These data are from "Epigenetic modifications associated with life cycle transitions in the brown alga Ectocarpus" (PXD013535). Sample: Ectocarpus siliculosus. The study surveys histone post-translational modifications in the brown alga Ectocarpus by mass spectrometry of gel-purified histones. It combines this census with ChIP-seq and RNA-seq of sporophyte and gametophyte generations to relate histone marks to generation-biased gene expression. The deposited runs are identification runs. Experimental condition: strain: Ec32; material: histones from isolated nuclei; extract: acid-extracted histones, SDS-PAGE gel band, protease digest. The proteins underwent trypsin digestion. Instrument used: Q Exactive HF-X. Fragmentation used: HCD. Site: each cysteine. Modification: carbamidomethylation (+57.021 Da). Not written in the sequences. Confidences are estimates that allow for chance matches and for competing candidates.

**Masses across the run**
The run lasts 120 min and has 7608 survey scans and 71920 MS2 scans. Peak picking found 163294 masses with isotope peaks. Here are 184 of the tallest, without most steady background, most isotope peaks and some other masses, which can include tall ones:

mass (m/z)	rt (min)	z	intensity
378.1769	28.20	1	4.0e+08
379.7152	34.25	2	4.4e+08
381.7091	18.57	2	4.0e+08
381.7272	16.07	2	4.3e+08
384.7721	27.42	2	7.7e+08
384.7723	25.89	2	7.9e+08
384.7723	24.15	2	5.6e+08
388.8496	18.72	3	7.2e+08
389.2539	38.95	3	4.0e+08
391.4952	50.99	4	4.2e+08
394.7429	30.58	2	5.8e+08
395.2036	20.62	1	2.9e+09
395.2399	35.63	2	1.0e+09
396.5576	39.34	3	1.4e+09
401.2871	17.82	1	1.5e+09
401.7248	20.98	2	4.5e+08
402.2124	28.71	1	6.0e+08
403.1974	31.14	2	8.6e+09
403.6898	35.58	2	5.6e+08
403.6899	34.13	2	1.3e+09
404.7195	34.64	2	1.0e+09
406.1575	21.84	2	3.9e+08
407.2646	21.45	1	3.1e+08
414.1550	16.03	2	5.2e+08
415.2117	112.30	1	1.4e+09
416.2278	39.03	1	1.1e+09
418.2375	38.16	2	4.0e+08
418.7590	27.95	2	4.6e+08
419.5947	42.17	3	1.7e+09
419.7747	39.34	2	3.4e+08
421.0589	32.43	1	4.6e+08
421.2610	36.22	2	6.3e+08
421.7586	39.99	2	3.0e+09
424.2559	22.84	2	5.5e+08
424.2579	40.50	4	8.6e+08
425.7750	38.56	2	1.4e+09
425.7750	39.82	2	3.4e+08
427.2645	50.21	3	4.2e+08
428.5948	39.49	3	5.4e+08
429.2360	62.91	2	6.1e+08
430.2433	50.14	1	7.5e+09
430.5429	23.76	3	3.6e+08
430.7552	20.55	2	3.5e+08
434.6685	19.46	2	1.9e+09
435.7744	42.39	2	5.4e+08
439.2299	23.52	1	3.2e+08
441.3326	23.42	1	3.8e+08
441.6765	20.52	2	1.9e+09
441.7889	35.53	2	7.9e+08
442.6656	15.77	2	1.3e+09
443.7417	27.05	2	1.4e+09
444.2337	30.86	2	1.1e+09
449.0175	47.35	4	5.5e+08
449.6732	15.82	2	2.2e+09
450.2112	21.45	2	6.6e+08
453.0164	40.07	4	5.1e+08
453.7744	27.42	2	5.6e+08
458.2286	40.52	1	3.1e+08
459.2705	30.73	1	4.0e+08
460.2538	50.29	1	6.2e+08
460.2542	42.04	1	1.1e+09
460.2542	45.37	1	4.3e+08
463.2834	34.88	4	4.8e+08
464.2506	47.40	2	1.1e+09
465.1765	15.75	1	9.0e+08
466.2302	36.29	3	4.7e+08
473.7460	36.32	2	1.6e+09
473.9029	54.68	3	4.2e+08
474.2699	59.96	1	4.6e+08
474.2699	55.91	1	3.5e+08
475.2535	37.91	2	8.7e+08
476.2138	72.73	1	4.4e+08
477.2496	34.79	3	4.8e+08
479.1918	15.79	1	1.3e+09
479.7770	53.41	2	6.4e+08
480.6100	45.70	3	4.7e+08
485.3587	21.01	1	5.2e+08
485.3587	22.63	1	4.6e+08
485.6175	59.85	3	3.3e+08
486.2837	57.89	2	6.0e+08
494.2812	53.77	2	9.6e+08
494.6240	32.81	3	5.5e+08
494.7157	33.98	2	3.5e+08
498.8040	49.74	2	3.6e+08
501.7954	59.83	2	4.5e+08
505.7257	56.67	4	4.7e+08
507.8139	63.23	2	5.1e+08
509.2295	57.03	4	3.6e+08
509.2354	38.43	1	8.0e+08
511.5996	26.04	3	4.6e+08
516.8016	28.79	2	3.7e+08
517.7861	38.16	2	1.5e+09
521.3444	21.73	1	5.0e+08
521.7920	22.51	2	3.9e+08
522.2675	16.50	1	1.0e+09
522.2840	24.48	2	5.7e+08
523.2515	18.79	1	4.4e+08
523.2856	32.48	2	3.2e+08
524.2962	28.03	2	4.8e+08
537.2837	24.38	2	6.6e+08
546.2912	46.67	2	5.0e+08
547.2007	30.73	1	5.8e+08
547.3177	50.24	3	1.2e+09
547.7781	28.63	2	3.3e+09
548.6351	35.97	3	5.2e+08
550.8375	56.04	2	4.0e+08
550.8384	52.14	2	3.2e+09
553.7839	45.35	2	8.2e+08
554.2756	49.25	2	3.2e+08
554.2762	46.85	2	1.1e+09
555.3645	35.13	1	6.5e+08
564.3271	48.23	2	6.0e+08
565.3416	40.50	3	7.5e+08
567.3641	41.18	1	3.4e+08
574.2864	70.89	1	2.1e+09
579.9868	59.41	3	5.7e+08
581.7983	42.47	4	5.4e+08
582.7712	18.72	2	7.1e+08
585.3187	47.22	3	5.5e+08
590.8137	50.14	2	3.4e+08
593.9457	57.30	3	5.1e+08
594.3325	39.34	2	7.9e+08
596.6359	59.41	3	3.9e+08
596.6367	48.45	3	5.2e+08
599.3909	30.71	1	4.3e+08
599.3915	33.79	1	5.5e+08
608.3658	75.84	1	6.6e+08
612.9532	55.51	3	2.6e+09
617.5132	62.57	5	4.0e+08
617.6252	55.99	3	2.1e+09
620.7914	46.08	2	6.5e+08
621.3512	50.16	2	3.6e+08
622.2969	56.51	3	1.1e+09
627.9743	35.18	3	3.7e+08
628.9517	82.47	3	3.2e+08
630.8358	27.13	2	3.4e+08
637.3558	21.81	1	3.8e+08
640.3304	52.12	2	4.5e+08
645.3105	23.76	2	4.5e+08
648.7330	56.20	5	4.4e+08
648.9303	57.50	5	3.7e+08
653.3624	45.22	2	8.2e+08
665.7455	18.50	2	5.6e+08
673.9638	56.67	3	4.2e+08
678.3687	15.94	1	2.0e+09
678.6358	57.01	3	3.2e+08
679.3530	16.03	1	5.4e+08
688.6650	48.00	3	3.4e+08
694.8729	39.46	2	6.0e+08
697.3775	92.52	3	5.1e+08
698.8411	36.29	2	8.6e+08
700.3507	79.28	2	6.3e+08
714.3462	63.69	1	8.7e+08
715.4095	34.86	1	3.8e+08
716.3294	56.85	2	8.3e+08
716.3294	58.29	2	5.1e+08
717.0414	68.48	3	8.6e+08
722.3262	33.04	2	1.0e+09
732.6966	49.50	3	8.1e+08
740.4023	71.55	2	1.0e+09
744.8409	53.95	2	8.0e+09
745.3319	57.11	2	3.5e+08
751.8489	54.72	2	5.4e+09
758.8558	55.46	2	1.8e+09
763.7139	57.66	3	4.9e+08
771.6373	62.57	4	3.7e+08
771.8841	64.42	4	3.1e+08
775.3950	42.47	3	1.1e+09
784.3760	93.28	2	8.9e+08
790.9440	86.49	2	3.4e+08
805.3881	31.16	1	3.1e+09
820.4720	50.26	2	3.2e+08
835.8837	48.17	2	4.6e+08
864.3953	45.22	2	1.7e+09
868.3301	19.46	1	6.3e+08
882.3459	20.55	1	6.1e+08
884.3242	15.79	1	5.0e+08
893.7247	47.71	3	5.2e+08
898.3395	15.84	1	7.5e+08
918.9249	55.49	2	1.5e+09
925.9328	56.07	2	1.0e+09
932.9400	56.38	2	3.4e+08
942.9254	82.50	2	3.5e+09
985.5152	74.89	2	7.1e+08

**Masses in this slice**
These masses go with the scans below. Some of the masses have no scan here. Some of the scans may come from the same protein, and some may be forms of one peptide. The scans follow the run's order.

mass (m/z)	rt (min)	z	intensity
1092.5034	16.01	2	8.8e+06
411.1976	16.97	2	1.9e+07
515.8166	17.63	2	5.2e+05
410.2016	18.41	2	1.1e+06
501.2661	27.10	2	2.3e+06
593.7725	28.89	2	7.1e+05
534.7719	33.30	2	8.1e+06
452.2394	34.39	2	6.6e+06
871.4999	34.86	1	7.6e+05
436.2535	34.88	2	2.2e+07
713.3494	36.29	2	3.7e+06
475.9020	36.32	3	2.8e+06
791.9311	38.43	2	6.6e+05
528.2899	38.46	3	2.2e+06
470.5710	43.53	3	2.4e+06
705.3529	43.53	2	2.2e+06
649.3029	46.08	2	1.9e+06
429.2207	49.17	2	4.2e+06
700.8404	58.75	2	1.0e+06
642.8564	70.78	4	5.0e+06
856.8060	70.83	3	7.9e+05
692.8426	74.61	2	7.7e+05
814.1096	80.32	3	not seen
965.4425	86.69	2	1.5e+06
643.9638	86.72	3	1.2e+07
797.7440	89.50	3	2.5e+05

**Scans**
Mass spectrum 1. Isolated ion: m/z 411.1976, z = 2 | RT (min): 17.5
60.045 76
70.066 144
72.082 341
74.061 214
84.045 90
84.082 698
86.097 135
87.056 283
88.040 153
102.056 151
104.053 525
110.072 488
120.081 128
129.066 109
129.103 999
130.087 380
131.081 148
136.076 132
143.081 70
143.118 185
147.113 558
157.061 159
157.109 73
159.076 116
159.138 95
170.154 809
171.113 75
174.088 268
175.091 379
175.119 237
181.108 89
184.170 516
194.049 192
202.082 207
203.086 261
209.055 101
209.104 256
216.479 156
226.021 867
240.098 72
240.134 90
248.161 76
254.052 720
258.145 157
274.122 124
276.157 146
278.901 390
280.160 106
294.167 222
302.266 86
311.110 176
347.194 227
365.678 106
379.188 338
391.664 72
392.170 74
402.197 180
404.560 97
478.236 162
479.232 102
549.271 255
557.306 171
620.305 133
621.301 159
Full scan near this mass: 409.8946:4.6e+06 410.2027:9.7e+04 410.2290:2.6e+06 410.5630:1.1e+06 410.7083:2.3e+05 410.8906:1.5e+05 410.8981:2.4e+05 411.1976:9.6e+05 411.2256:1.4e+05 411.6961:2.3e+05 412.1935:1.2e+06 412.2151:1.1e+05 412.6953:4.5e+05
Assigned peaks: 147.113 is y1; 276.157 is y2; 347.194 is y3; 478.236 is y4; 549.271 is y5; 620.305 is y6; 202.082 is b2; 129.103 is y1-H2O; 130.087 is y1-NH3; 258.145 is y2-H2O; 87.056 is a1; 174.088 is a2; 402.197 is prec-H2O++; 274.122 is int(AAM); 60.045 is imm(S); 84.045 is imm(E-H2O); 84.082 is imm(K-NH3); 102.056 is imm(E); 104.053 is imm(M)
Assignment: NSAAMAEK
How sure: very likely, 90%
From: Serine hydroxymethyltransferase (SHMT2, D8LUA3)

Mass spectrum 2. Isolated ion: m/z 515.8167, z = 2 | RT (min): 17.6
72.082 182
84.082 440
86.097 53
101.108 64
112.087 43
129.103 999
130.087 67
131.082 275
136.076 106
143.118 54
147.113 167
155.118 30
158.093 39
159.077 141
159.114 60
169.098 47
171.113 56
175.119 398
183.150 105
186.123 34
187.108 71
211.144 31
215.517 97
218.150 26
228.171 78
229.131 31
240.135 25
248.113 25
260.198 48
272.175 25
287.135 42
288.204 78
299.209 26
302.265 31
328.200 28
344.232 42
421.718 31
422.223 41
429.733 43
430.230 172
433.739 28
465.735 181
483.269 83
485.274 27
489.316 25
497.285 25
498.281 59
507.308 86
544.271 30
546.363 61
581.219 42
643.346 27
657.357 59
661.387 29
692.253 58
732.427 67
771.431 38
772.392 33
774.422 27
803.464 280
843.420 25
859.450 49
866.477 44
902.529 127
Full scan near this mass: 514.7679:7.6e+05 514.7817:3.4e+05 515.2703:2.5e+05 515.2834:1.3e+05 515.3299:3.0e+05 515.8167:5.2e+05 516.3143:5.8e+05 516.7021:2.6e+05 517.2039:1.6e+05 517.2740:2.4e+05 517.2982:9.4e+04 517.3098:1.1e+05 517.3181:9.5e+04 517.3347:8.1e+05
Assigned peaks: 147.113 is y1; 260.198 is y2; 546.363 is y5; 661.387 is y6; 732.427 is y7; 803.464 is y8; 902.529 is y9; 228.171 is b2; 299.209 is b3; 485.274 is b5; 643.346 is b7; 771.431 is b8; 129.103 is y1-H2O; 130.087 is y1-NH3; 211.144 is b2-NH3; 101.108 is a1; 507.308 is prec-NH3++; 72.082 is imm(V); 84.082 is imm(K-NH3); 86.097 is imm(L/I)
Assignment: KVAADTGKIK
How sure: near certain, 99%
From: Serine hydroxymethyltransferase (SHMT2, D8LUA3)

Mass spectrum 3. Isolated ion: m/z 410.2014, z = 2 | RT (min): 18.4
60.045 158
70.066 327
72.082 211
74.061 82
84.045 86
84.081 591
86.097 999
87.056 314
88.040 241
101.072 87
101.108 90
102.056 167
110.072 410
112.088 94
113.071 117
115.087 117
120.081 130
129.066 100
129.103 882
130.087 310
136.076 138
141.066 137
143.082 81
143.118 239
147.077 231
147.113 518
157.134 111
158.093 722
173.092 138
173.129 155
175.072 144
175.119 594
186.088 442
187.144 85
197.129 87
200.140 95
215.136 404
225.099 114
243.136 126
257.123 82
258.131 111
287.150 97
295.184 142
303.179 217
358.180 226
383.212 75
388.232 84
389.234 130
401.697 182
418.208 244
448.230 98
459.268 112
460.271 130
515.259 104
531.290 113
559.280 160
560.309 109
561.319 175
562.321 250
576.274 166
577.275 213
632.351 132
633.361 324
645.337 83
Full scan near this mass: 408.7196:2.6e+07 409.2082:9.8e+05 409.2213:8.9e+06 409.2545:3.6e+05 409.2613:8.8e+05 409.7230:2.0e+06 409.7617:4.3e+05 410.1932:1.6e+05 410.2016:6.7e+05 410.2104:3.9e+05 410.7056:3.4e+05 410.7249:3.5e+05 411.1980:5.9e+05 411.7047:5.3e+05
Assigned peaks: 175.119 is y1; 303.179 is y3; 418.208 is y4; 531.290 is y5; 645.337 is y6; 175.072 is b2; 158.093 is y1-NH3; 60.045 is a1; 147.077 is a2; 86.097 is imm(L/I); 87.056 is imm(N); 88.040 is imm(D); 112.088 is imm(R-NH3)
Assignment: SSNIDGAR
How sure: near certain, 98%
From: Serine hydroxymethyltransferase (SHMT2, D8LUA3)

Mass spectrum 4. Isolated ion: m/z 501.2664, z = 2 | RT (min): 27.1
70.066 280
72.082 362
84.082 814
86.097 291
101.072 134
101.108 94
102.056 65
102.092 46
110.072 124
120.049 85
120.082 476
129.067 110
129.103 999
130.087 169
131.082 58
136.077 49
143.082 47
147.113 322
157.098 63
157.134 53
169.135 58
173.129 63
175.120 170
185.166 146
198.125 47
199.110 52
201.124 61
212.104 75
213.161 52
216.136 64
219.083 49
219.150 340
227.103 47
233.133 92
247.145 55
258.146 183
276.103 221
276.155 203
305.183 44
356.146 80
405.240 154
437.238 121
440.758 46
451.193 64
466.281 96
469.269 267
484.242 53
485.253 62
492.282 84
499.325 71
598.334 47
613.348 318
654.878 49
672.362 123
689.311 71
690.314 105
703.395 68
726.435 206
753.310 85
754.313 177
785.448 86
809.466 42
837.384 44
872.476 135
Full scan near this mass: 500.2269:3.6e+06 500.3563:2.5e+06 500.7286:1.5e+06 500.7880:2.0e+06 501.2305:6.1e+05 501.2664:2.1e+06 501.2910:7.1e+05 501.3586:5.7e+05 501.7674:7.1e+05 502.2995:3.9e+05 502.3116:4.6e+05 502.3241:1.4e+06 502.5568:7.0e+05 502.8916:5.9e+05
Assigned peaks: 147.113 is y1; 466.281 is y3; 613.348 is y4; 726.435 is y5; 437.238 is y6++; 129.067 is b2; 276.103 is b3; 129.103 is y1-H2O; 130.087 is y1-NH3; 405.240 is y6-CH4SO++; 212.104 is b3-CH4SO; 101.072 is a2; 469.269 is prec-CH4SO++; 84.082 is imm(K-NH3); 86.097 is imm(L/I); 101.108 is imm(K); 120.082 is imm(F); 136.077 is imm(Y)
Assignment: GAM(ox)IFYRK
How sure: very likely, 85%
From: Serine hydroxymethyltransferase (SHMT2, D8LUA3)
Likely also present: KSIGLPEEK (2+, m/z 500.79): 216.136 is b2; 276.155 is y2; 499.325 is b5; 672.362 is y6; 785.448 is y7; 872.476 is y8

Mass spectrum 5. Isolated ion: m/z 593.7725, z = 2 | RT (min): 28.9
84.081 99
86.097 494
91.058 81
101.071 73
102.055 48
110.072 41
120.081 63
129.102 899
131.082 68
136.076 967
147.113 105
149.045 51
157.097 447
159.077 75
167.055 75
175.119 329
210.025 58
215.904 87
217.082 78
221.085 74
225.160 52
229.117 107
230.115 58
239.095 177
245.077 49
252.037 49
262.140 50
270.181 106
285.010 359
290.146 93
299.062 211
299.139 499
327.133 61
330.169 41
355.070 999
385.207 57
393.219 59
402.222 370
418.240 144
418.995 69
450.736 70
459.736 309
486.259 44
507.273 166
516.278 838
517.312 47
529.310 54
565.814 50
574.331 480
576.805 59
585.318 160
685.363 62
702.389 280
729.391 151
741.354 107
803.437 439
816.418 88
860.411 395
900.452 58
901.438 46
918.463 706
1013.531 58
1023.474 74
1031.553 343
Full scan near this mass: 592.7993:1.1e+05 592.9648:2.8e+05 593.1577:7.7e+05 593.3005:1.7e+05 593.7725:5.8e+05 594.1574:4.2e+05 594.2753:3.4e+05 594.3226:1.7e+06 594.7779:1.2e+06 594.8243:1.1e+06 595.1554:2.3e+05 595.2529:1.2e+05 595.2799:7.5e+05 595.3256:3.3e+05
Assigned peaks: 147.113 is y1; 262.140 is y2; 860.411 is y8; 1023.474 is y9; 327.133 is b2; 129.102 is y1-H2O; 486.259 is y4-NH3; 299.139 is a2; 84.081 is imm(K-NH3); 86.097 is imm(L/I); 101.071 is imm(Q); 102.055 is imm(E); 136.076 is imm(Y)
Assignment: YYGGNEQIDK
How sure: very likely, 90%
From: Serine hydroxymethyltransferase (SHMT2, D8LUA3)
Likely also present: GVLDTQGVKDR (2+, m/z 594.32): 157.097 is b2; 175.119 is y1; 270.181 is b3; 290.146 is y2; 385.207 is b4; 418.240 is y3; 517.312 is y4; 574.331 is y5; 702.389 is y6; 803.437 is y7; 918.463 is y8; 1013.531 is b10; 1031.553 is y9

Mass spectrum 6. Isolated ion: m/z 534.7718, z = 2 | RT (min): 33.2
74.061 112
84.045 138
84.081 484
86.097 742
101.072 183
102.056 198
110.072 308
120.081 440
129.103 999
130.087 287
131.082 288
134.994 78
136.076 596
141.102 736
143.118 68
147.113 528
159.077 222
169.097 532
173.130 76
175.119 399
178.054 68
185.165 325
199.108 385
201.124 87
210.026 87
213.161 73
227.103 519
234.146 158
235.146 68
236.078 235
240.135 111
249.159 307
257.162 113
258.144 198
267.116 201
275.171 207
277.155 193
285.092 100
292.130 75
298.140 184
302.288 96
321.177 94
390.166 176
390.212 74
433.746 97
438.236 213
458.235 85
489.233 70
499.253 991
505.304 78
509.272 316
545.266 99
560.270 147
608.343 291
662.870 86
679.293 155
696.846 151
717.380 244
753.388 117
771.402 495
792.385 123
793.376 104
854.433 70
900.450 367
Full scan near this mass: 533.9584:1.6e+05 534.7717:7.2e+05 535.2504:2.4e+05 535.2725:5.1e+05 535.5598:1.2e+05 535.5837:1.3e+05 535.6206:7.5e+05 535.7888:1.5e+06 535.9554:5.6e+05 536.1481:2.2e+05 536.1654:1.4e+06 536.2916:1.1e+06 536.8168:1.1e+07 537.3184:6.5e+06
Assigned peaks: 147.113 is y1; 275.171 is y2; 438.236 is y3; 509.272 is y4; 608.343 is y5; 771.402 is y6; 900.450 is y7; 499.253 is y8++; 169.097 is b2; 298.140 is b3; 560.270 is b5; 129.103 is y1-H2O; 130.087 is y1-NH3; 257.162 is y2-H2O; 258.144 is y2-NH3; 141.102 is a2; 390.166 is int(PEY); 489.233 is int(PEYV); 84.045 is imm(E-H2O); 84.081 is imm(K-NH3); 101.072 is imm(Q); 102.056 is imm(E); 136.076 is imm(Y)
Assignment: APEYVAYQK
How sure: near certain, 99%
From: Serine hydroxymethyltransferase (SHMT2, D8LUA3)

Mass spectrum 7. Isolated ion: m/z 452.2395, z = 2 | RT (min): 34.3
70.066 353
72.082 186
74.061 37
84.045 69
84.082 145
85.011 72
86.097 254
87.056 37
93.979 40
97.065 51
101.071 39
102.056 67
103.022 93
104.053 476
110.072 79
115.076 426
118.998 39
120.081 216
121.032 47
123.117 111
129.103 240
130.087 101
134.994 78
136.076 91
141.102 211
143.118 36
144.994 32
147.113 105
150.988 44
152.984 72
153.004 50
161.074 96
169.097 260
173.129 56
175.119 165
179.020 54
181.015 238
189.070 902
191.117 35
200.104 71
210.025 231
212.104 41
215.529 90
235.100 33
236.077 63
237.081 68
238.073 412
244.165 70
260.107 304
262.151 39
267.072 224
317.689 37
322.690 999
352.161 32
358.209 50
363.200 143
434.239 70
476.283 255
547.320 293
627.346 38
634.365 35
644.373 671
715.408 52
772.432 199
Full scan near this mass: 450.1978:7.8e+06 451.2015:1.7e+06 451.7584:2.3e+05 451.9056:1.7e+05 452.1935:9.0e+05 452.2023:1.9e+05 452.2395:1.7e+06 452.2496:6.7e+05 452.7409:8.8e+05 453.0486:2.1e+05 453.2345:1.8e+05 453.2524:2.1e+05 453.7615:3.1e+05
Assigned peaks: 175.119 is y1; 262.151 is y2; 363.200 is y3; 476.283 is y4; 547.320 is y5; 644.373 is y6; 322.690 is y6++; 715.408 is y7; 358.209 is y7++; 772.432 is y8; 189.070 is b2; 260.107 is b3; 627.346 is y6-NH3; 161.074 is a2; 141.102 is int(AP-CO); 169.097 is int(AP); 70.066 is imm(P); 74.061 is imm(T); 86.097 is imm(L/I); 104.053 is imm(M)
Assignment: MGAPALTSR
How sure: near certain, 99%
From: Serine hydroxymethyltransferase (SHMT2, D8LUA3)

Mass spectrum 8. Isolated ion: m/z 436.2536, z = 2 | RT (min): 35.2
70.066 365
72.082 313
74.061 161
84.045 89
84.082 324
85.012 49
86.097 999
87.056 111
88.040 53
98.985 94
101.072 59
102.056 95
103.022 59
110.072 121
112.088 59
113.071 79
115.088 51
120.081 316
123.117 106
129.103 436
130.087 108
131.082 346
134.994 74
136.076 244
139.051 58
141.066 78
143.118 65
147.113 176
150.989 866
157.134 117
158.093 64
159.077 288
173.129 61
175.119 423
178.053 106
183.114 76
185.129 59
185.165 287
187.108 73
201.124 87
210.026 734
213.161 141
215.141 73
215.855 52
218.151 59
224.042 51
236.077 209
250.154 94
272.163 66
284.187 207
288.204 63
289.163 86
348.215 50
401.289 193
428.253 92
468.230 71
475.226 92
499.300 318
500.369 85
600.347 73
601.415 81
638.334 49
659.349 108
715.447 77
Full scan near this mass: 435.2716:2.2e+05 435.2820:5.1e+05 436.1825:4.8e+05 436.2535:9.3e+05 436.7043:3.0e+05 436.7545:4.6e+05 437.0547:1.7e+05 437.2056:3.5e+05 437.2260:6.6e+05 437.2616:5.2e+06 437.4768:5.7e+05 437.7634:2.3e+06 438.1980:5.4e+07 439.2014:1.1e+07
Assigned peaks: 175.119 is y1; 288.204 is y2; 499.300 is y5; 250.154 is y5++; 600.347 is y6; 159.077 is b2; 272.163 is b3; 158.093 is y1-NH3; 348.215 is y7-H2O++; 141.066 is b2-H2O; 131.082 is a2; 70.066 is imm(P); 74.061 is imm(T); 86.097 is imm(L/I); 112.088 is imm(R-NH3)
Assignment: SALTPGGIR
How sure: near certain, 98%
From: Serine hydroxymethyltransferase (SHMT2, D8LUA3)

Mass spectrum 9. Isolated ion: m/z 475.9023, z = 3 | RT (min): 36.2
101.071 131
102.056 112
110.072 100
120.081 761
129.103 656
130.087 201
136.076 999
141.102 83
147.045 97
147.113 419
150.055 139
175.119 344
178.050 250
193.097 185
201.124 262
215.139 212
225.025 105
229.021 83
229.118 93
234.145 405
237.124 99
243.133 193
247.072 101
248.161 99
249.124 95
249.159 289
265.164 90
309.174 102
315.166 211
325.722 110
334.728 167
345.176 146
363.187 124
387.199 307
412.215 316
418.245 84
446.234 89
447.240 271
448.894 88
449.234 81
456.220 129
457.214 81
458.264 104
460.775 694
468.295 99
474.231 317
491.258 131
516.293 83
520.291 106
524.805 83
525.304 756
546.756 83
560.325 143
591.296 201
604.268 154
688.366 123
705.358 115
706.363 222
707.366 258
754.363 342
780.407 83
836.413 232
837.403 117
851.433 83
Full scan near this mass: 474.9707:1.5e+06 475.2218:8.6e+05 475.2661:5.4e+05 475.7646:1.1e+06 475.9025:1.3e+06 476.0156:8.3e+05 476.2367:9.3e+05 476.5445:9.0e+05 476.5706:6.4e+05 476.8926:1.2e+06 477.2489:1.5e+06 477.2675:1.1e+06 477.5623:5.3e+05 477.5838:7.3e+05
Assigned peaks: 147.113 is y1; 234.145 is y2; 363.187 is y3; 591.296 is y5; 754.363 is y6; 315.166 is b3; 412.215 is b4; 525.304 is b5; 129.103 is y1-H2O; 130.087 is y1-NH3; 345.176 is y3-H2O; 458.264 is y4-H2O; 837.403 is y7-CH4SO; 102.056 is imm(E); 136.076 is imm(Y)
Assignment: KGEPIM(ox)YDIESK
How sure: near certain, 99%
From: Serine hydroxymethyltransferase (SHMT2, D8LUA3)

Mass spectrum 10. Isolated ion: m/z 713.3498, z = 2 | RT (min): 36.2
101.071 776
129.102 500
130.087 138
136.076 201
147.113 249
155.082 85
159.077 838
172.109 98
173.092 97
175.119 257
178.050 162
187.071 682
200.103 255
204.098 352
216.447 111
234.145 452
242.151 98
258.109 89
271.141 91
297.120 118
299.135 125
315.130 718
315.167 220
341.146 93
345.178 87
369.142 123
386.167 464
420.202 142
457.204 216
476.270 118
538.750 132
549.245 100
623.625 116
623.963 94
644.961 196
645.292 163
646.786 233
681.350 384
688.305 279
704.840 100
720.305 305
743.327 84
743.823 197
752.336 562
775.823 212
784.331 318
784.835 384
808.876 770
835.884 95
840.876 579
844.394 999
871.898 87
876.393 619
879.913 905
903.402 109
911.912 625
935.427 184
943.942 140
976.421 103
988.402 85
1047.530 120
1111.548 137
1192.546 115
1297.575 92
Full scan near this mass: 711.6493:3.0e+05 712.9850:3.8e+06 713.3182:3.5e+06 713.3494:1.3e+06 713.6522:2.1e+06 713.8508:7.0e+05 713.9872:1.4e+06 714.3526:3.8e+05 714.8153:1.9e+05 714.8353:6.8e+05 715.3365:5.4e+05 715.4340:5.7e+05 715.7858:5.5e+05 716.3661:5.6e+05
Same neutral mass as scan 9, in a different charge state and at about the same time. The peaks in common include that scan's b3, y1 and y2.
Assigned peaks: 147.113 is y1; 234.145 is y2; 476.270 is y4; 1111.548 is y9; 315.167 is b3; 1192.546 is b10; 129.102 is y1-H2O; 130.087 is y1-NH3; 345.178 is y3-H2O; 1047.530 is y9-CH4SO; 681.350 is prec-CH4SO++; 704.840 is prec-NH3++; 136.076 is imm(Y)
Assignment: KGEPIM(ox)YDIESK
How sure: very likely, 90%
From: Serine hydroxymethyltransferase (SHMT2, D8LUA3)

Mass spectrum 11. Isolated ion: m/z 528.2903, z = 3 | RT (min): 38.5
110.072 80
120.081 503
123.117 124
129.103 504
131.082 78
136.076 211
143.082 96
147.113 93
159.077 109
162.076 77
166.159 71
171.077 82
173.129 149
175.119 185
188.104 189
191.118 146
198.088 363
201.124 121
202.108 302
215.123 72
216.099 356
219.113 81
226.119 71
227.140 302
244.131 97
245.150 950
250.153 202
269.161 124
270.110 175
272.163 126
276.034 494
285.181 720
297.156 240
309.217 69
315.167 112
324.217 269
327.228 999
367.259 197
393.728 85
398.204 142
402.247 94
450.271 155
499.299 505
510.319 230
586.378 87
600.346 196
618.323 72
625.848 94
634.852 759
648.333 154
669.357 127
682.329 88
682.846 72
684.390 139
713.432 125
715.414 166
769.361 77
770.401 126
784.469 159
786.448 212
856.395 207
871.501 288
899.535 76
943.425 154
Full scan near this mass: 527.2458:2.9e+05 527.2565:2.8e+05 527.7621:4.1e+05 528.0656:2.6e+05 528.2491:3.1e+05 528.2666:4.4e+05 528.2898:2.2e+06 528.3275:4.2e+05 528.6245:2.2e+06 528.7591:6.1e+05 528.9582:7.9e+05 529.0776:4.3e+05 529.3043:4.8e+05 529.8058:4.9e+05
Against scan 8, this peptide measures about 711.36 Da heavier. Shared peaks include scan 8's y1, y5, y5++ and y6.
Assigned peaks: 175.119 is y1; 402.247 is y4; 499.299 is y5; 250.153 is y5++; 600.346 is y6; 713.432 is y7; 784.469 is y8; 871.501 is y9; 634.852 is y13++; 684.390 is y14++; 216.099 is b2; 315.167 is b3; 648.333 is b14++; 625.848 is y13-H2O++; 198.088 is b2-H2O; 297.156 is b3-H2O; 188.104 is a2; 270.110 is int(PGD); 272.163 is int(SAL); 398.204 is int(PGDK)
Assignment: NTVPGDKSALTPGGIR
How sure: near certain, 99%
From: Serine hydroxymethyltransferase (SHMT2, D8LUA3)
Likely also present: LSSSGTYWR (2+, m/z 528.76): 201.124 is b2; 682.329 is y5; 769.361 is y6; 856.395 is y7; 943.425 is y8

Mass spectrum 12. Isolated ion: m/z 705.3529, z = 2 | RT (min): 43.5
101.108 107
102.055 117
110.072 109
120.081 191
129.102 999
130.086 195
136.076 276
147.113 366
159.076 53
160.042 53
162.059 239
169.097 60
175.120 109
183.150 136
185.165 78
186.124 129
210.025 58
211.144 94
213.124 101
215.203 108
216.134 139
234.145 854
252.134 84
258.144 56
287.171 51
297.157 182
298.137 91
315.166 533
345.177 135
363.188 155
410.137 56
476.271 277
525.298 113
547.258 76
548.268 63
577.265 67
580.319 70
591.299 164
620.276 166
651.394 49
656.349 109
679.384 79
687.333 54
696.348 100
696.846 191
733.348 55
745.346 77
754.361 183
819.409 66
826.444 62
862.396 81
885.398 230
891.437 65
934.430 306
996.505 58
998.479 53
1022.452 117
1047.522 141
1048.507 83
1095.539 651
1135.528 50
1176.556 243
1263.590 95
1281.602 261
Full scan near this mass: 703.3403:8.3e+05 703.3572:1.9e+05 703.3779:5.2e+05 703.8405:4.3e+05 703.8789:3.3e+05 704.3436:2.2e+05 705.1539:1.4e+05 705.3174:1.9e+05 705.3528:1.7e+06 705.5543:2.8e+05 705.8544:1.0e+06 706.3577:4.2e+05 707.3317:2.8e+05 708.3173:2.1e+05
Relative to scan 10, the neutral mass is about 15.99 Da lighter. Recurring here: that scan's b3, y1, y2 and y4. Moved by the same mass: scan 10's b10 to 1176.556, y9 to 1095.539.
Assigned peaks: 147.113 is y1; 234.145 is y2; 363.188 is y3; 476.271 is y4; 591.299 is y5; 754.361 is y6; 885.398 is y7; 998.479 is y8; 1095.539 is y9; 548.268 is y9++; 1281.602 is y11; 186.124 is b2; 315.166 is b3; 525.298 is b5; 656.349 is b6; 819.409 is b7; 934.430 is b8; 1047.522 is b9; 1176.556 is b10; 1263.590 is b11; 129.102 is y1-H2O; 130.086 is y1-NH3; 216.134 is y2-H2O; 345.177 is y3-H2O; 169.097 is b2-NH3; 297.157 is b3-H2O; 298.137 is b3-NH3; 101.108 is a1; 287.171 is a3; 696.348 is prec-H2O++; 696.846 is prec-NH3++; 183.150 is int(PI-CO); 211.144 is int(PI); 410.137 is int(MYD); 620.276 is int(PIMYD); 102.055 is imm(E); 136.076 is imm(Y)
Assignment: KGEPIMYDIESK
How sure: near certain, 99%
From: Serine hydroxymethyltransferase (SHMT2, D8LUA3)

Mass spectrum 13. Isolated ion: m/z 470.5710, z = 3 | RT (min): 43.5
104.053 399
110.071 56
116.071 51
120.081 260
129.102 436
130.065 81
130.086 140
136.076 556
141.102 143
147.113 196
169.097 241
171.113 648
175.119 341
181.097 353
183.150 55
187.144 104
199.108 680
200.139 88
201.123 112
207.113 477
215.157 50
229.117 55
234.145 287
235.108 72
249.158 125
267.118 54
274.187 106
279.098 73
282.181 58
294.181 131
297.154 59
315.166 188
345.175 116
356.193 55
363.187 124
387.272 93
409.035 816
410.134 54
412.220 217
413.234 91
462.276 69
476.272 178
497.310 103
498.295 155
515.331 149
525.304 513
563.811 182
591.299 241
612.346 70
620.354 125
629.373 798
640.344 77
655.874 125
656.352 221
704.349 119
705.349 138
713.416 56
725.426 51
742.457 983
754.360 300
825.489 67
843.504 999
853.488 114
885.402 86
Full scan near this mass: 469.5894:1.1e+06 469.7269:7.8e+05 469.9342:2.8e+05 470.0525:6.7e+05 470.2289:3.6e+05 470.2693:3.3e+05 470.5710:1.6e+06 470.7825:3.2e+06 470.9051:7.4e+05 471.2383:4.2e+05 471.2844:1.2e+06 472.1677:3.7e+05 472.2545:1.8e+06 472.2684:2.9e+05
Same neutral mass as scan 12, at another charge and at about the same time. Recurring here: scan 12's b5, y1, y2, y3, y4, y5, y6 and y7.
Assigned peaks: 147.113 is y1; 234.145 is y2; 363.187 is y3; 476.272 is y4; 591.299 is y5; 754.360 is y6; 885.402 is y7; 315.166 is b3; 412.220 is b4; 525.304 is b5; 129.102 is y1-H2O; 130.086 is y1-NH3; 345.175 is y3-H2O; 169.097 is b2-NH3; 297.154 is b3-H2O; 497.310 is a5; 705.349 is prec++; 104.053 is imm(M); 136.076 is imm(Y)
Assignment: KGEPIMYDIESK
How sure: near certain, 99%
From: Serine hydroxymethyltransferase (SHMT2, D8LUA3)

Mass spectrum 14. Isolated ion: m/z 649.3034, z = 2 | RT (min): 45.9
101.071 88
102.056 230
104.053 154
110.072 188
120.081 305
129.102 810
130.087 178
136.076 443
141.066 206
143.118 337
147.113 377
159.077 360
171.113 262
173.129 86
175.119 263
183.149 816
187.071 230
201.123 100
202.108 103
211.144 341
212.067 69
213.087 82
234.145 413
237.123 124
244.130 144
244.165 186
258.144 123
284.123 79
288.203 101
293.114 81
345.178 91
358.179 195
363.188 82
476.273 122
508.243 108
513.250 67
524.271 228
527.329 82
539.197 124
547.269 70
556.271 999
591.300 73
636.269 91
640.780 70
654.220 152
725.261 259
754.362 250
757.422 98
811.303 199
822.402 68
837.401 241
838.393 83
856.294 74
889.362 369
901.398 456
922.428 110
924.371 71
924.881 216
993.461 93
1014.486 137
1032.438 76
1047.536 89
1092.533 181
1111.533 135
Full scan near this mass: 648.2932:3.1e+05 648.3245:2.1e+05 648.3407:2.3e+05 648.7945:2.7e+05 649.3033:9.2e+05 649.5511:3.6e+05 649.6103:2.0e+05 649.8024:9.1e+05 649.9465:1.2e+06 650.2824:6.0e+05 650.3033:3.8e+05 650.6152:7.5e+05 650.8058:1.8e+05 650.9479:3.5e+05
Against scan 10, the neutral mass is about 128.09 Da lighter. Shared peaks include scan 10's y1, y2, y4 and y9. Moved by the same mass: that scan's b3 to 187.071 (b2 here).
Assigned peaks: 147.113 is y1; 234.145 is y2; 363.188 is y3; 476.273 is y4; 591.300 is y5; 754.362 is y6; 901.398 is y7; 1014.486 is y8; 1111.533 is y9; 556.271 is y9++; 187.071 is b2; 284.123 is b3; 129.102 is y1-H2O; 130.087 is y1-NH3; 345.178 is y3-H2O; 837.401 is y7-CH4SO; 1047.536 is y9-CH4SO; 524.271 is y9-CH4SO++; 547.269 is y9-H2O++; 159.077 is a2; 358.179 is int(PIM(ox)); 636.269 is int(PIM(ox)YD); 102.056 is imm(E); 104.053 is imm(M); 136.076 is imm(Y)
Assignment: GEPIM(ox)YDIESK
How sure: near certain, 99%
From: Serine hydroxymethyltransferase (SHMT2, D8LUA3)

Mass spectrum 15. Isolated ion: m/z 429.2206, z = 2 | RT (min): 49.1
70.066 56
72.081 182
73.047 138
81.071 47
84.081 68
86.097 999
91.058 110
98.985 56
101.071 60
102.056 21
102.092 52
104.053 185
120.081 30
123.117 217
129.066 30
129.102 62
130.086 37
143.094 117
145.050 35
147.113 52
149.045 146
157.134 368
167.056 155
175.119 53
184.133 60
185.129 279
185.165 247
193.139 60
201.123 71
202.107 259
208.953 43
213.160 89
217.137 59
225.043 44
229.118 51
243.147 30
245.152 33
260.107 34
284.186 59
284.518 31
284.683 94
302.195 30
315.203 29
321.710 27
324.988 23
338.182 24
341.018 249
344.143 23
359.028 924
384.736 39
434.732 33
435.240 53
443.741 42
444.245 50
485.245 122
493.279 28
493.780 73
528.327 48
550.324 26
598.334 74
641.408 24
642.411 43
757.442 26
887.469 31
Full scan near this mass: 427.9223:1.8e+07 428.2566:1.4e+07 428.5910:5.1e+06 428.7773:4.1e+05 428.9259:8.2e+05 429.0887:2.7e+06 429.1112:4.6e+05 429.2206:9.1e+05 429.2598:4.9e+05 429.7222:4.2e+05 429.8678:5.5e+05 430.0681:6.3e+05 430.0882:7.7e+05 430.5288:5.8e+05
Assigned peaks: 175.119 is y1; 338.182 is y2; 598.334 is y4; 129.066 is b2; 260.107 is b3; 101.071 is a2; 86.097 is imm(L/I); 104.053 is imm(M); 120.081 is imm(F)
Assignment: GAMIFYR
How sure: near certain, 98%
From: Serine hydroxymethyltransferase (SHMT2, D8LUA3)

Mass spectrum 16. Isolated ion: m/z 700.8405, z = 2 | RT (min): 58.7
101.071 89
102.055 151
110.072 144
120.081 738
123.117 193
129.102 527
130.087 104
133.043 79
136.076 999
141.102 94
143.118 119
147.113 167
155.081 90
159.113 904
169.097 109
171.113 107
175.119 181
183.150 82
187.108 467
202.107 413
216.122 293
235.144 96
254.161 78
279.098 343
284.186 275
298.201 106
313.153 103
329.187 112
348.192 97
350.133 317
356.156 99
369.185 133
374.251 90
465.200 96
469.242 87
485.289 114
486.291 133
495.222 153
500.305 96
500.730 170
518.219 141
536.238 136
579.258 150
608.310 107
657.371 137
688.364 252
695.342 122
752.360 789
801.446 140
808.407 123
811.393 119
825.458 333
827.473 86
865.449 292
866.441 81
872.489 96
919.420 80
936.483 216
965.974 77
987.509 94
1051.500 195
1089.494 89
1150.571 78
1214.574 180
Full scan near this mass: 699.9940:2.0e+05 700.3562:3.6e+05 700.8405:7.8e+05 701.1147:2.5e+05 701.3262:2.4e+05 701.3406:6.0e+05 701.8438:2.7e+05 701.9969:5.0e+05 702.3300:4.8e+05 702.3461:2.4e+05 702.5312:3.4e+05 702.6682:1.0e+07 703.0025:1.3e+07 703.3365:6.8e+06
Assigned peaks: 147.113 is y1; 348.192 is y3; 495.222 is y4; 608.310 is y5; 695.342 is y6; 752.360 is y7; 865.449 is y8; 936.483 is y9; 1051.500 is y10; 1214.574 is y11; 187.108 is b2; 465.200 is b4; 536.238 is b5; 129.102 is y1-H2O; 130.087 is y1-NH3; 688.364 is y7-CH4SO; 801.446 is y8-CH4SO; 872.489 is y9-CH4SO; 987.509 is y10-CH4SO; 1150.571 is y11-CH4SO; 169.097 is b2-H2O; 518.219 is b5-H2O; 159.113 is a2; 143.118 is int(LG-CO); 171.113 is int(LG); 279.098 is int(YD); 350.133 is int(YDA); 136.076 is imm(Y)
Assignment: SVYDALGSIM(ox)SNK
How sure: near certain, 99%
From: Serine hydroxymethyltransferase (SHMT2, D8LUA3)

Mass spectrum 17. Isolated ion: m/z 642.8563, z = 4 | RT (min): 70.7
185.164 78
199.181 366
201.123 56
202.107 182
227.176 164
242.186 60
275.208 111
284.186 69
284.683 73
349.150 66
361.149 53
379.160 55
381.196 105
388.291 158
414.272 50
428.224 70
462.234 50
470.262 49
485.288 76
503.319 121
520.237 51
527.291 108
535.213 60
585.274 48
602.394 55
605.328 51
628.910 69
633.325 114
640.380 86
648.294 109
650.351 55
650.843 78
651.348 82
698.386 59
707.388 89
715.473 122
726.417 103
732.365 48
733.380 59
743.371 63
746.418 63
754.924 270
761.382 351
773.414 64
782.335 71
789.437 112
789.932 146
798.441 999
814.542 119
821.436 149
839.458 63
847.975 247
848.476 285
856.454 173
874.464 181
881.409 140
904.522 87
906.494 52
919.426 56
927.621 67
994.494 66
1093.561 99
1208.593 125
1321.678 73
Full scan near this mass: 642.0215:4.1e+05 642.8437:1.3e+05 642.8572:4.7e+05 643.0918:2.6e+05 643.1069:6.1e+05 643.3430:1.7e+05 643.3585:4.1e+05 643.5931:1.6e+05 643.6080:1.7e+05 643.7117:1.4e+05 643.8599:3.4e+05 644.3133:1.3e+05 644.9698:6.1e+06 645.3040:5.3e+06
Assigned peaks: 275.208 is y2; 388.291 is y3; 503.319 is y4; 602.394 is y5; 715.473 is y6; 814.542 is y7; 927.621 is y8; 726.417 is y13++; 754.924 is y14++; 798.441 is y15++; 847.975 is y16++; 904.522 is y17++; 227.176 is b2; 470.262 is b5; 633.325 is b6; 761.382 is b7; 874.464 is b8; 746.418 is y14-NH3++; 789.437 is y15-H2O++; 789.932 is y15-NH3++; 839.458 is y16-NH3++; 743.371 is b7-H2O; 856.454 is b8-H2O; 199.181 is a2; 605.328 is a6; 242.186 is int(LK); 349.150 is int(GYQ); 462.234 is int(GYQL); 848.476 is y16++ M+1
Assignment: LIADGYQLVSGGTDNHLVLVDLKK
How sure: near certain, 99%
From: Serine hydroxymethyltransferase (SHMT2, D8LUA3)

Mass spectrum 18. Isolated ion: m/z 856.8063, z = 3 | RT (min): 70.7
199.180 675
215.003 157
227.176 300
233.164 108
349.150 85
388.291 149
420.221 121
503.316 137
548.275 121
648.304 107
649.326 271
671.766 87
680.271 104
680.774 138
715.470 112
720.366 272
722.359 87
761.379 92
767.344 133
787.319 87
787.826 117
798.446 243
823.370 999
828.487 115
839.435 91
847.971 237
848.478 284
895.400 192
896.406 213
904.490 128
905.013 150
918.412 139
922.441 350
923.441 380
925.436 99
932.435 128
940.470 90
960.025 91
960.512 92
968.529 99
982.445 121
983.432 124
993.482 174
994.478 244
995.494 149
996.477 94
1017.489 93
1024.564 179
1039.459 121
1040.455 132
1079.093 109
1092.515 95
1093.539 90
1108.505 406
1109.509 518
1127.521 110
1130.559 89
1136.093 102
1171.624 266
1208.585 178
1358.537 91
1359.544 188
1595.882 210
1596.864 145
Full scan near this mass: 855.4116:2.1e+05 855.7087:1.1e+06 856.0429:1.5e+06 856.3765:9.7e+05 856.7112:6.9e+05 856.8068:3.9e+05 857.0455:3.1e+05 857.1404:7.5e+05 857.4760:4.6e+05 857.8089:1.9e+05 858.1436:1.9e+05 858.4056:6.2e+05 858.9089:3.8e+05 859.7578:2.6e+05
Same neutral mass as scan 17, at another charge and at about the same time. The peaks in common include scan 17's b2, b7, y3, y4, y6, y15++ and y16++.
Assigned peaks: 388.291 is y3; 503.316 is y4; 715.470 is y6; 1595.882 is y15; 798.446 is y15++; 847.971 is y16++; 968.529 is y18++; 1136.093 is y21++; 1171.624 is y22++; 227.176 is b2; 761.379 is b7; 960.025 is y18-NH3++; 1024.564 is b20-H2O++; 199.180 is a2; 349.150 is int(GYQ); 848.478 is y16++ M+1
Assignment: LIADGYQLVSGGTDNHLVLVDLKK
How sure: very likely, 90%
From: Serine hydroxymethyltransferase (SHMT2, D8LUA3)

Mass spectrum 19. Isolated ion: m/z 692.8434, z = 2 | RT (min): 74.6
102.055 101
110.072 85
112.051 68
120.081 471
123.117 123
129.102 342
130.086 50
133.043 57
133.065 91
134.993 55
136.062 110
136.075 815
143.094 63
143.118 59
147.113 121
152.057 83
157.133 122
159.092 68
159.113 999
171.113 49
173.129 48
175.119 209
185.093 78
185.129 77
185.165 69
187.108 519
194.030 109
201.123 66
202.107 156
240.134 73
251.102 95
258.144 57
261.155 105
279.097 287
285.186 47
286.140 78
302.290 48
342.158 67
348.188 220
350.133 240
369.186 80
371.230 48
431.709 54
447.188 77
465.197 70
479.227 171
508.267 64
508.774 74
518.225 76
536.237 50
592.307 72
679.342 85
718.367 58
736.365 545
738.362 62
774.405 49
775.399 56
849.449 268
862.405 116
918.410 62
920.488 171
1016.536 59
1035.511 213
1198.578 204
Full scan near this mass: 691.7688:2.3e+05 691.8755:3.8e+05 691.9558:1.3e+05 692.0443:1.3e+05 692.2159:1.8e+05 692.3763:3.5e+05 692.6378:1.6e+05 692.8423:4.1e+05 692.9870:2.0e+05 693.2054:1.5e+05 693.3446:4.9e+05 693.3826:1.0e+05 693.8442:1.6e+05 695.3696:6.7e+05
Against scan 16, the neutral mass is about 15.99 Da lighter. Shared peaks include that scan's b2, b4, b5, y1 and y3. Shifted by that mass: scan 16's y4 to 479.227, y5 to 592.307, y6 to 679.342, y7 to 736.365, y8 to 849.449.
Assigned peaks: 147.113 is y1; 261.155 is y2; 348.188 is y3; 479.227 is y4; 592.307 is y5; 679.342 is y6; 736.365 is y7; 849.449 is y8; 920.488 is y9; 1035.511 is y10; 1198.578 is y11; 187.108 is b2; 465.197 is b4; 536.237 is b5; 129.102 is y1-H2O; 130.086 is y1-NH3; 447.188 is b4-H2O; 518.225 is b5-H2O; 159.113 is a2; 143.118 is int(LG-CO); 157.133 is int(AL-CO); 171.113 is int(LG); 173.129 is int(SI-CO); 185.129 is int(AL); 201.123 is int(SI); 240.134 is int(LGS-H2O); 251.102 is int(YD-CO); 258.144 is int(LGS); 279.097 is int(YD); 350.133 is int(YDA); 371.230 is int(LGSI); 136.075 is imm(Y)
Assignment: SVYDALGSIMSNK
How sure: near certain, 99%
From: Serine hydroxymethyltransferase (SHMT2, D8LUA3)

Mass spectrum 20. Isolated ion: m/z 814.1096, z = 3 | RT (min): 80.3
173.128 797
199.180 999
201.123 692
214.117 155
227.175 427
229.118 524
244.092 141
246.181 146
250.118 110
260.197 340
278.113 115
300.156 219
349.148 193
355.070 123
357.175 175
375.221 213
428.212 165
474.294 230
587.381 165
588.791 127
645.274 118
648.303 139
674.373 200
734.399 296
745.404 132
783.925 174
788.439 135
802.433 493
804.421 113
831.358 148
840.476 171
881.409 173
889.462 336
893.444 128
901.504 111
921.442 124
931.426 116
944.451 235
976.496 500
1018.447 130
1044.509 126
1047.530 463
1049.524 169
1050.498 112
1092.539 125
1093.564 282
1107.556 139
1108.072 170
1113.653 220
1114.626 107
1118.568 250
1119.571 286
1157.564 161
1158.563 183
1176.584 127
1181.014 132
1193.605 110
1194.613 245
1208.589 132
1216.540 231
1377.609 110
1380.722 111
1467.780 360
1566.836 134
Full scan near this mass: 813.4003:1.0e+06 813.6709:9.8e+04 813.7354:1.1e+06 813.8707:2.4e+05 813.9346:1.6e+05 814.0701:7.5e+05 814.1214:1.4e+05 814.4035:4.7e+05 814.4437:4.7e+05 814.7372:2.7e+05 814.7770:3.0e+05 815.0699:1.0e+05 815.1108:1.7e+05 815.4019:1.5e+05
Compared with scan 17, this peptide measures about 128.09 Da lighter. Recurring here: that scan's b2. Moved by the same mass, divided by the ion's charge: that scan's y3 to 260.197 (y2 here), y4 to 375.221 (y3 here), y5 to 474.294 (y4 here), y6 to 587.381 (y5 here), y15++ to 734.399 (y14++ here).
Assigned peaks: 260.197 is y2; 375.221 is y3; 474.294 is y4; 587.381 is y5; 1380.722 is y13; 1467.780 is y14; 734.399 is y14++; 1566.836 is y15; 783.925 is y15++; 840.476 is y16++; 1107.556 is y21++; 227.175 is b2; 1157.564 is b12-NH3; 199.180 is a2; 244.092 is int(ADG); 349.148 is int(GYQ); 1158.563 is b12-NH3 M+1
Assignment: LIADGYQLVSGGTDNHLVLVDLK
How sure: very likely, 90%
From: Serine hydroxymethyltransferase (SHMT2, D8LUA3)
Likely also present: DLAGAGCSVIVNYAASSGAAEEVVK (3+, m/z 813.40): 229.118 is b2; 246.181 is y2; 300.156 is b3; 357.175 is b4; 428.212 is b5; 674.373 is y6; 745.404 is y7; 802.433 is y8; 889.462 is y9; 944.451 is b10; 976.496 is y10; 1047.530 is y11; 1118.568 is y12

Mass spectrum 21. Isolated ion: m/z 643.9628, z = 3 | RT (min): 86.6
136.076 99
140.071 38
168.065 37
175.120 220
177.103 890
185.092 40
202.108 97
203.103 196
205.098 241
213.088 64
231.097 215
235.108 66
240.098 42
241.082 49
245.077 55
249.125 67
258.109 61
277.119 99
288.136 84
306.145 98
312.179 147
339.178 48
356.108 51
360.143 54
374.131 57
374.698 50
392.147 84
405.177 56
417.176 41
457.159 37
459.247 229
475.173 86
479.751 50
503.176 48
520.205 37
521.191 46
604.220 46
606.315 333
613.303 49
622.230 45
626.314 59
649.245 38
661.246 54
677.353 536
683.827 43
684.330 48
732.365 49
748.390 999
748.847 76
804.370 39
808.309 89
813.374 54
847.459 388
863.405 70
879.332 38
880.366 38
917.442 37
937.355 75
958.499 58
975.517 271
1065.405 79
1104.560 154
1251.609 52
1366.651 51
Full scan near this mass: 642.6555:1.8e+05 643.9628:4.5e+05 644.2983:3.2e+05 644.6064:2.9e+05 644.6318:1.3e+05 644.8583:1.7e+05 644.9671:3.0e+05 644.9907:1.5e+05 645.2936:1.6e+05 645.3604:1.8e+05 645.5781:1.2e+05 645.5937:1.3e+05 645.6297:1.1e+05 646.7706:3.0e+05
Assigned peaks: 175.120 is y1; 312.179 is y2; 459.247 is y3; 606.315 is y4; 677.353 is y5; 339.178 is y5++; 748.390 is y6; 374.698 is y6++; 847.459 is y7; 975.517 is y8; 1104.560 is y9; 626.314 is y10++; 1366.651 is y11; 683.827 is y11++; 863.405 is y14++; 205.098 is b2; 306.145 is b3; 958.499 is y8-NH3; 479.751 is y8-NH3++; 288.136 is b3-H2O; 417.176 is b4-H2O; 661.246 is b6-H2O; 808.309 is b7-H2O; 937.355 is b8-H2O; 177.103 is a2; 203.103 is int(TE-CO); 213.088 is int(TE-H2O); 231.097 is int(TE); 240.098 is int(EQ-H2O); 245.077 is int(ED); 249.125 is int(FT); 258.109 is int(EQ); 277.119 is int(FE); 360.143 is int(TEE); 392.147 is int(EDF); 405.177 is int(FEQ); 520.205 is int(DFEQ); 521.191 is int(EEDF); 684.330 is y11++ M+1
Assignment: GFTEEDFEQVAAFFHR
How sure: near certain, 99%
From: Serine hydroxymethyltransferase (SHMT2, D8LUA3)

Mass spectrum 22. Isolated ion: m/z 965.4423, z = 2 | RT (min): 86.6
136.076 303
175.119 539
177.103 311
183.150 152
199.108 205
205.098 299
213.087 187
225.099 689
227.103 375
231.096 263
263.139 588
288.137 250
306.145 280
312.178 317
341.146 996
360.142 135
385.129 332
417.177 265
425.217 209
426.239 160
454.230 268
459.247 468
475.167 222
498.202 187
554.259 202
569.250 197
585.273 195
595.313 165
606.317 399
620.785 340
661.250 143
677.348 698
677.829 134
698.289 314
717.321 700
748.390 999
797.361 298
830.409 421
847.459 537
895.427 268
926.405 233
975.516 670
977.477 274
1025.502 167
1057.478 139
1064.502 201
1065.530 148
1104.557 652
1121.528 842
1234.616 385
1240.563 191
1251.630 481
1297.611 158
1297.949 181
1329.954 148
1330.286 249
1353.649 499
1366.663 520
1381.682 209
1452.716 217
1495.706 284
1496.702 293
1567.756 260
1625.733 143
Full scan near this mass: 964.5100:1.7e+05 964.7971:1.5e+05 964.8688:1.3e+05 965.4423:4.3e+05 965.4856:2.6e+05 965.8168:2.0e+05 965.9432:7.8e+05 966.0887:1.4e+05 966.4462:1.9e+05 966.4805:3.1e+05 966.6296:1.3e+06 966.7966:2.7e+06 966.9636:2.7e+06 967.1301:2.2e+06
The same neutral mass as scan 21, at another charge and at about the same time. Shared peaks include that scan's y3, y4, y5, y6, y7, y8, y9 and y11.
Assigned peaks: 175.119 is y1; 312.178 is y2; 459.247 is y3; 606.317 is y4; 677.348 is y5; 748.390 is y6; 847.459 is y7; 975.516 is y8; 1104.557 is y9; 1251.630 is y10; 1366.663 is y11; 1495.706 is y12; 205.098 is b2; 306.145 is b3; 288.137 is b3-H2O; 417.177 is b4-H2O; 661.250 is b6-H2O; 177.103 is a2; 360.142 is int(TEE); 475.167 is int(TEED); 1496.702 is y12 M+1
Assignment: GFTEEDFEQVAAFFHR
How sure: near certain, 99%
From: Serine hydroxymethyltransferase (SHMT2, D8LUA3)

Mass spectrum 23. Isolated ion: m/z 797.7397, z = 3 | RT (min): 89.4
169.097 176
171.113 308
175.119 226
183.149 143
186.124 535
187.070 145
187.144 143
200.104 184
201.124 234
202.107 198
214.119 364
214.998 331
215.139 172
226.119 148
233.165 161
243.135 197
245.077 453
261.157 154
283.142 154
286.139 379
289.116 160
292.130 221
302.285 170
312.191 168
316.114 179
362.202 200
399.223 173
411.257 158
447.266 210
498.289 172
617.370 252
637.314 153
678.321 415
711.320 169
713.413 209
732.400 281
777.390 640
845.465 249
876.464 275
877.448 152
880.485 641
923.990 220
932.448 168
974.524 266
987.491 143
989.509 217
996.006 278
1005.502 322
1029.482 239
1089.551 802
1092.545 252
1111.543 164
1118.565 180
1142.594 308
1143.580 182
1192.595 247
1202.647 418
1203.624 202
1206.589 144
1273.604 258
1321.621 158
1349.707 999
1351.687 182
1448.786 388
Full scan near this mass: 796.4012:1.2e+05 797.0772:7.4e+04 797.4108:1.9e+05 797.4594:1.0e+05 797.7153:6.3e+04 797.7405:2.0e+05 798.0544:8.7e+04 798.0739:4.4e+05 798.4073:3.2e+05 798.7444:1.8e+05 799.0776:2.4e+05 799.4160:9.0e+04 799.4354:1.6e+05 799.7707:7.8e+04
Assigned peaks: 261.157 is y2; 362.202 is y3; 678.321 is y6; 777.390 is y7; 876.464 is y8; 1005.502 is y9; 289.116 is b3; 1029.482 is b10; 1142.594 is b11; 1273.604 is b12; 637.314 is b12++; 987.491 is y9-H2O; 1143.580 is y21-H2O++; 286.139 is int(IDG)
Assignment: SSNIDGARVELMLEVVNMATNK
How sure: very likely, 90%
From: Serine hydroxymethyltransferase (SHMT2, D8LUA3)

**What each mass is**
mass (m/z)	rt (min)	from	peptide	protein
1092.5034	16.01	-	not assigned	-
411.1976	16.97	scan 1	NSAAMAEK	SHMT2
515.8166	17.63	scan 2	KVAADTGKIK	SHMT2
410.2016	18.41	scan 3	SSNIDGAR	SHMT2
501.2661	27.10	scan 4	GAM(ox)IFYRK	SHMT2
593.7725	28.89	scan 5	YYGGNEQIDK	SHMT2
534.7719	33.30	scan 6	APEYVAYQK	SHMT2
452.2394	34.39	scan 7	MGAPALTSR	SHMT2
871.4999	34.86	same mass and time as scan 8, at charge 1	SALTPGGIR	SHMT2
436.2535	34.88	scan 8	SALTPGGIR	SHMT2
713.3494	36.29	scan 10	KGEPIM(ox)YDIESK	SHMT2
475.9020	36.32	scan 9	KGEPIM(ox)YDIESK	SHMT2
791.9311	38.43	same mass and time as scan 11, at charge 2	NTVPGDKSALTPGGIR	SHMT2
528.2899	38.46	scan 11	NTVPGDKSALTPGGIR	SHMT2
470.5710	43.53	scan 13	KGEPIMYDIESK	SHMT2
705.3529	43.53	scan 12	KGEPIMYDIESK	SHMT2
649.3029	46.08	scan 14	GEPIM(ox)YDIESK	SHMT2
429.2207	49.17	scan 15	GAMIFYR	SHMT2
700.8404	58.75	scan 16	SVYDALGSIM(ox)SNK	SHMT2
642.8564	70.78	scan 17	LIADGYQLVSGGTDNHLVLVDLKK	SHMT2
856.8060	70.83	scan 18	LIADGYQLVSGGTDNHLVLVDLKK	SHMT2
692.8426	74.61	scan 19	SVYDALGSIMSNK	SHMT2
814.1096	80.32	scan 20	LIADGYQLVSGGTDNHLVLVDLK	SHMT2
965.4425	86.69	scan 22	GFTEEDFEQVAAFFHR	SHMT2
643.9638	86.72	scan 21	GFTEEDFEQVAAFFHR	SHMT2
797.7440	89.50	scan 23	SSNIDGARVELMLEVVNMATNK	SHMT2

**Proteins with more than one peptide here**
- Scans 1, 2, 3, 4, 5, 6, 7, 8, 9, 10, 11, 12, 13, 14, 15, 16, 17, 18, 19, 20, 21, 22 and 23: 17 peptides of Serine hydroxymethyltransferase (SHMT2, D8LUA3). These scans cover residues 63-75, 85-94, 267-274, 282-293, 323-331, 336-430 and 437-446 of its 491 residues.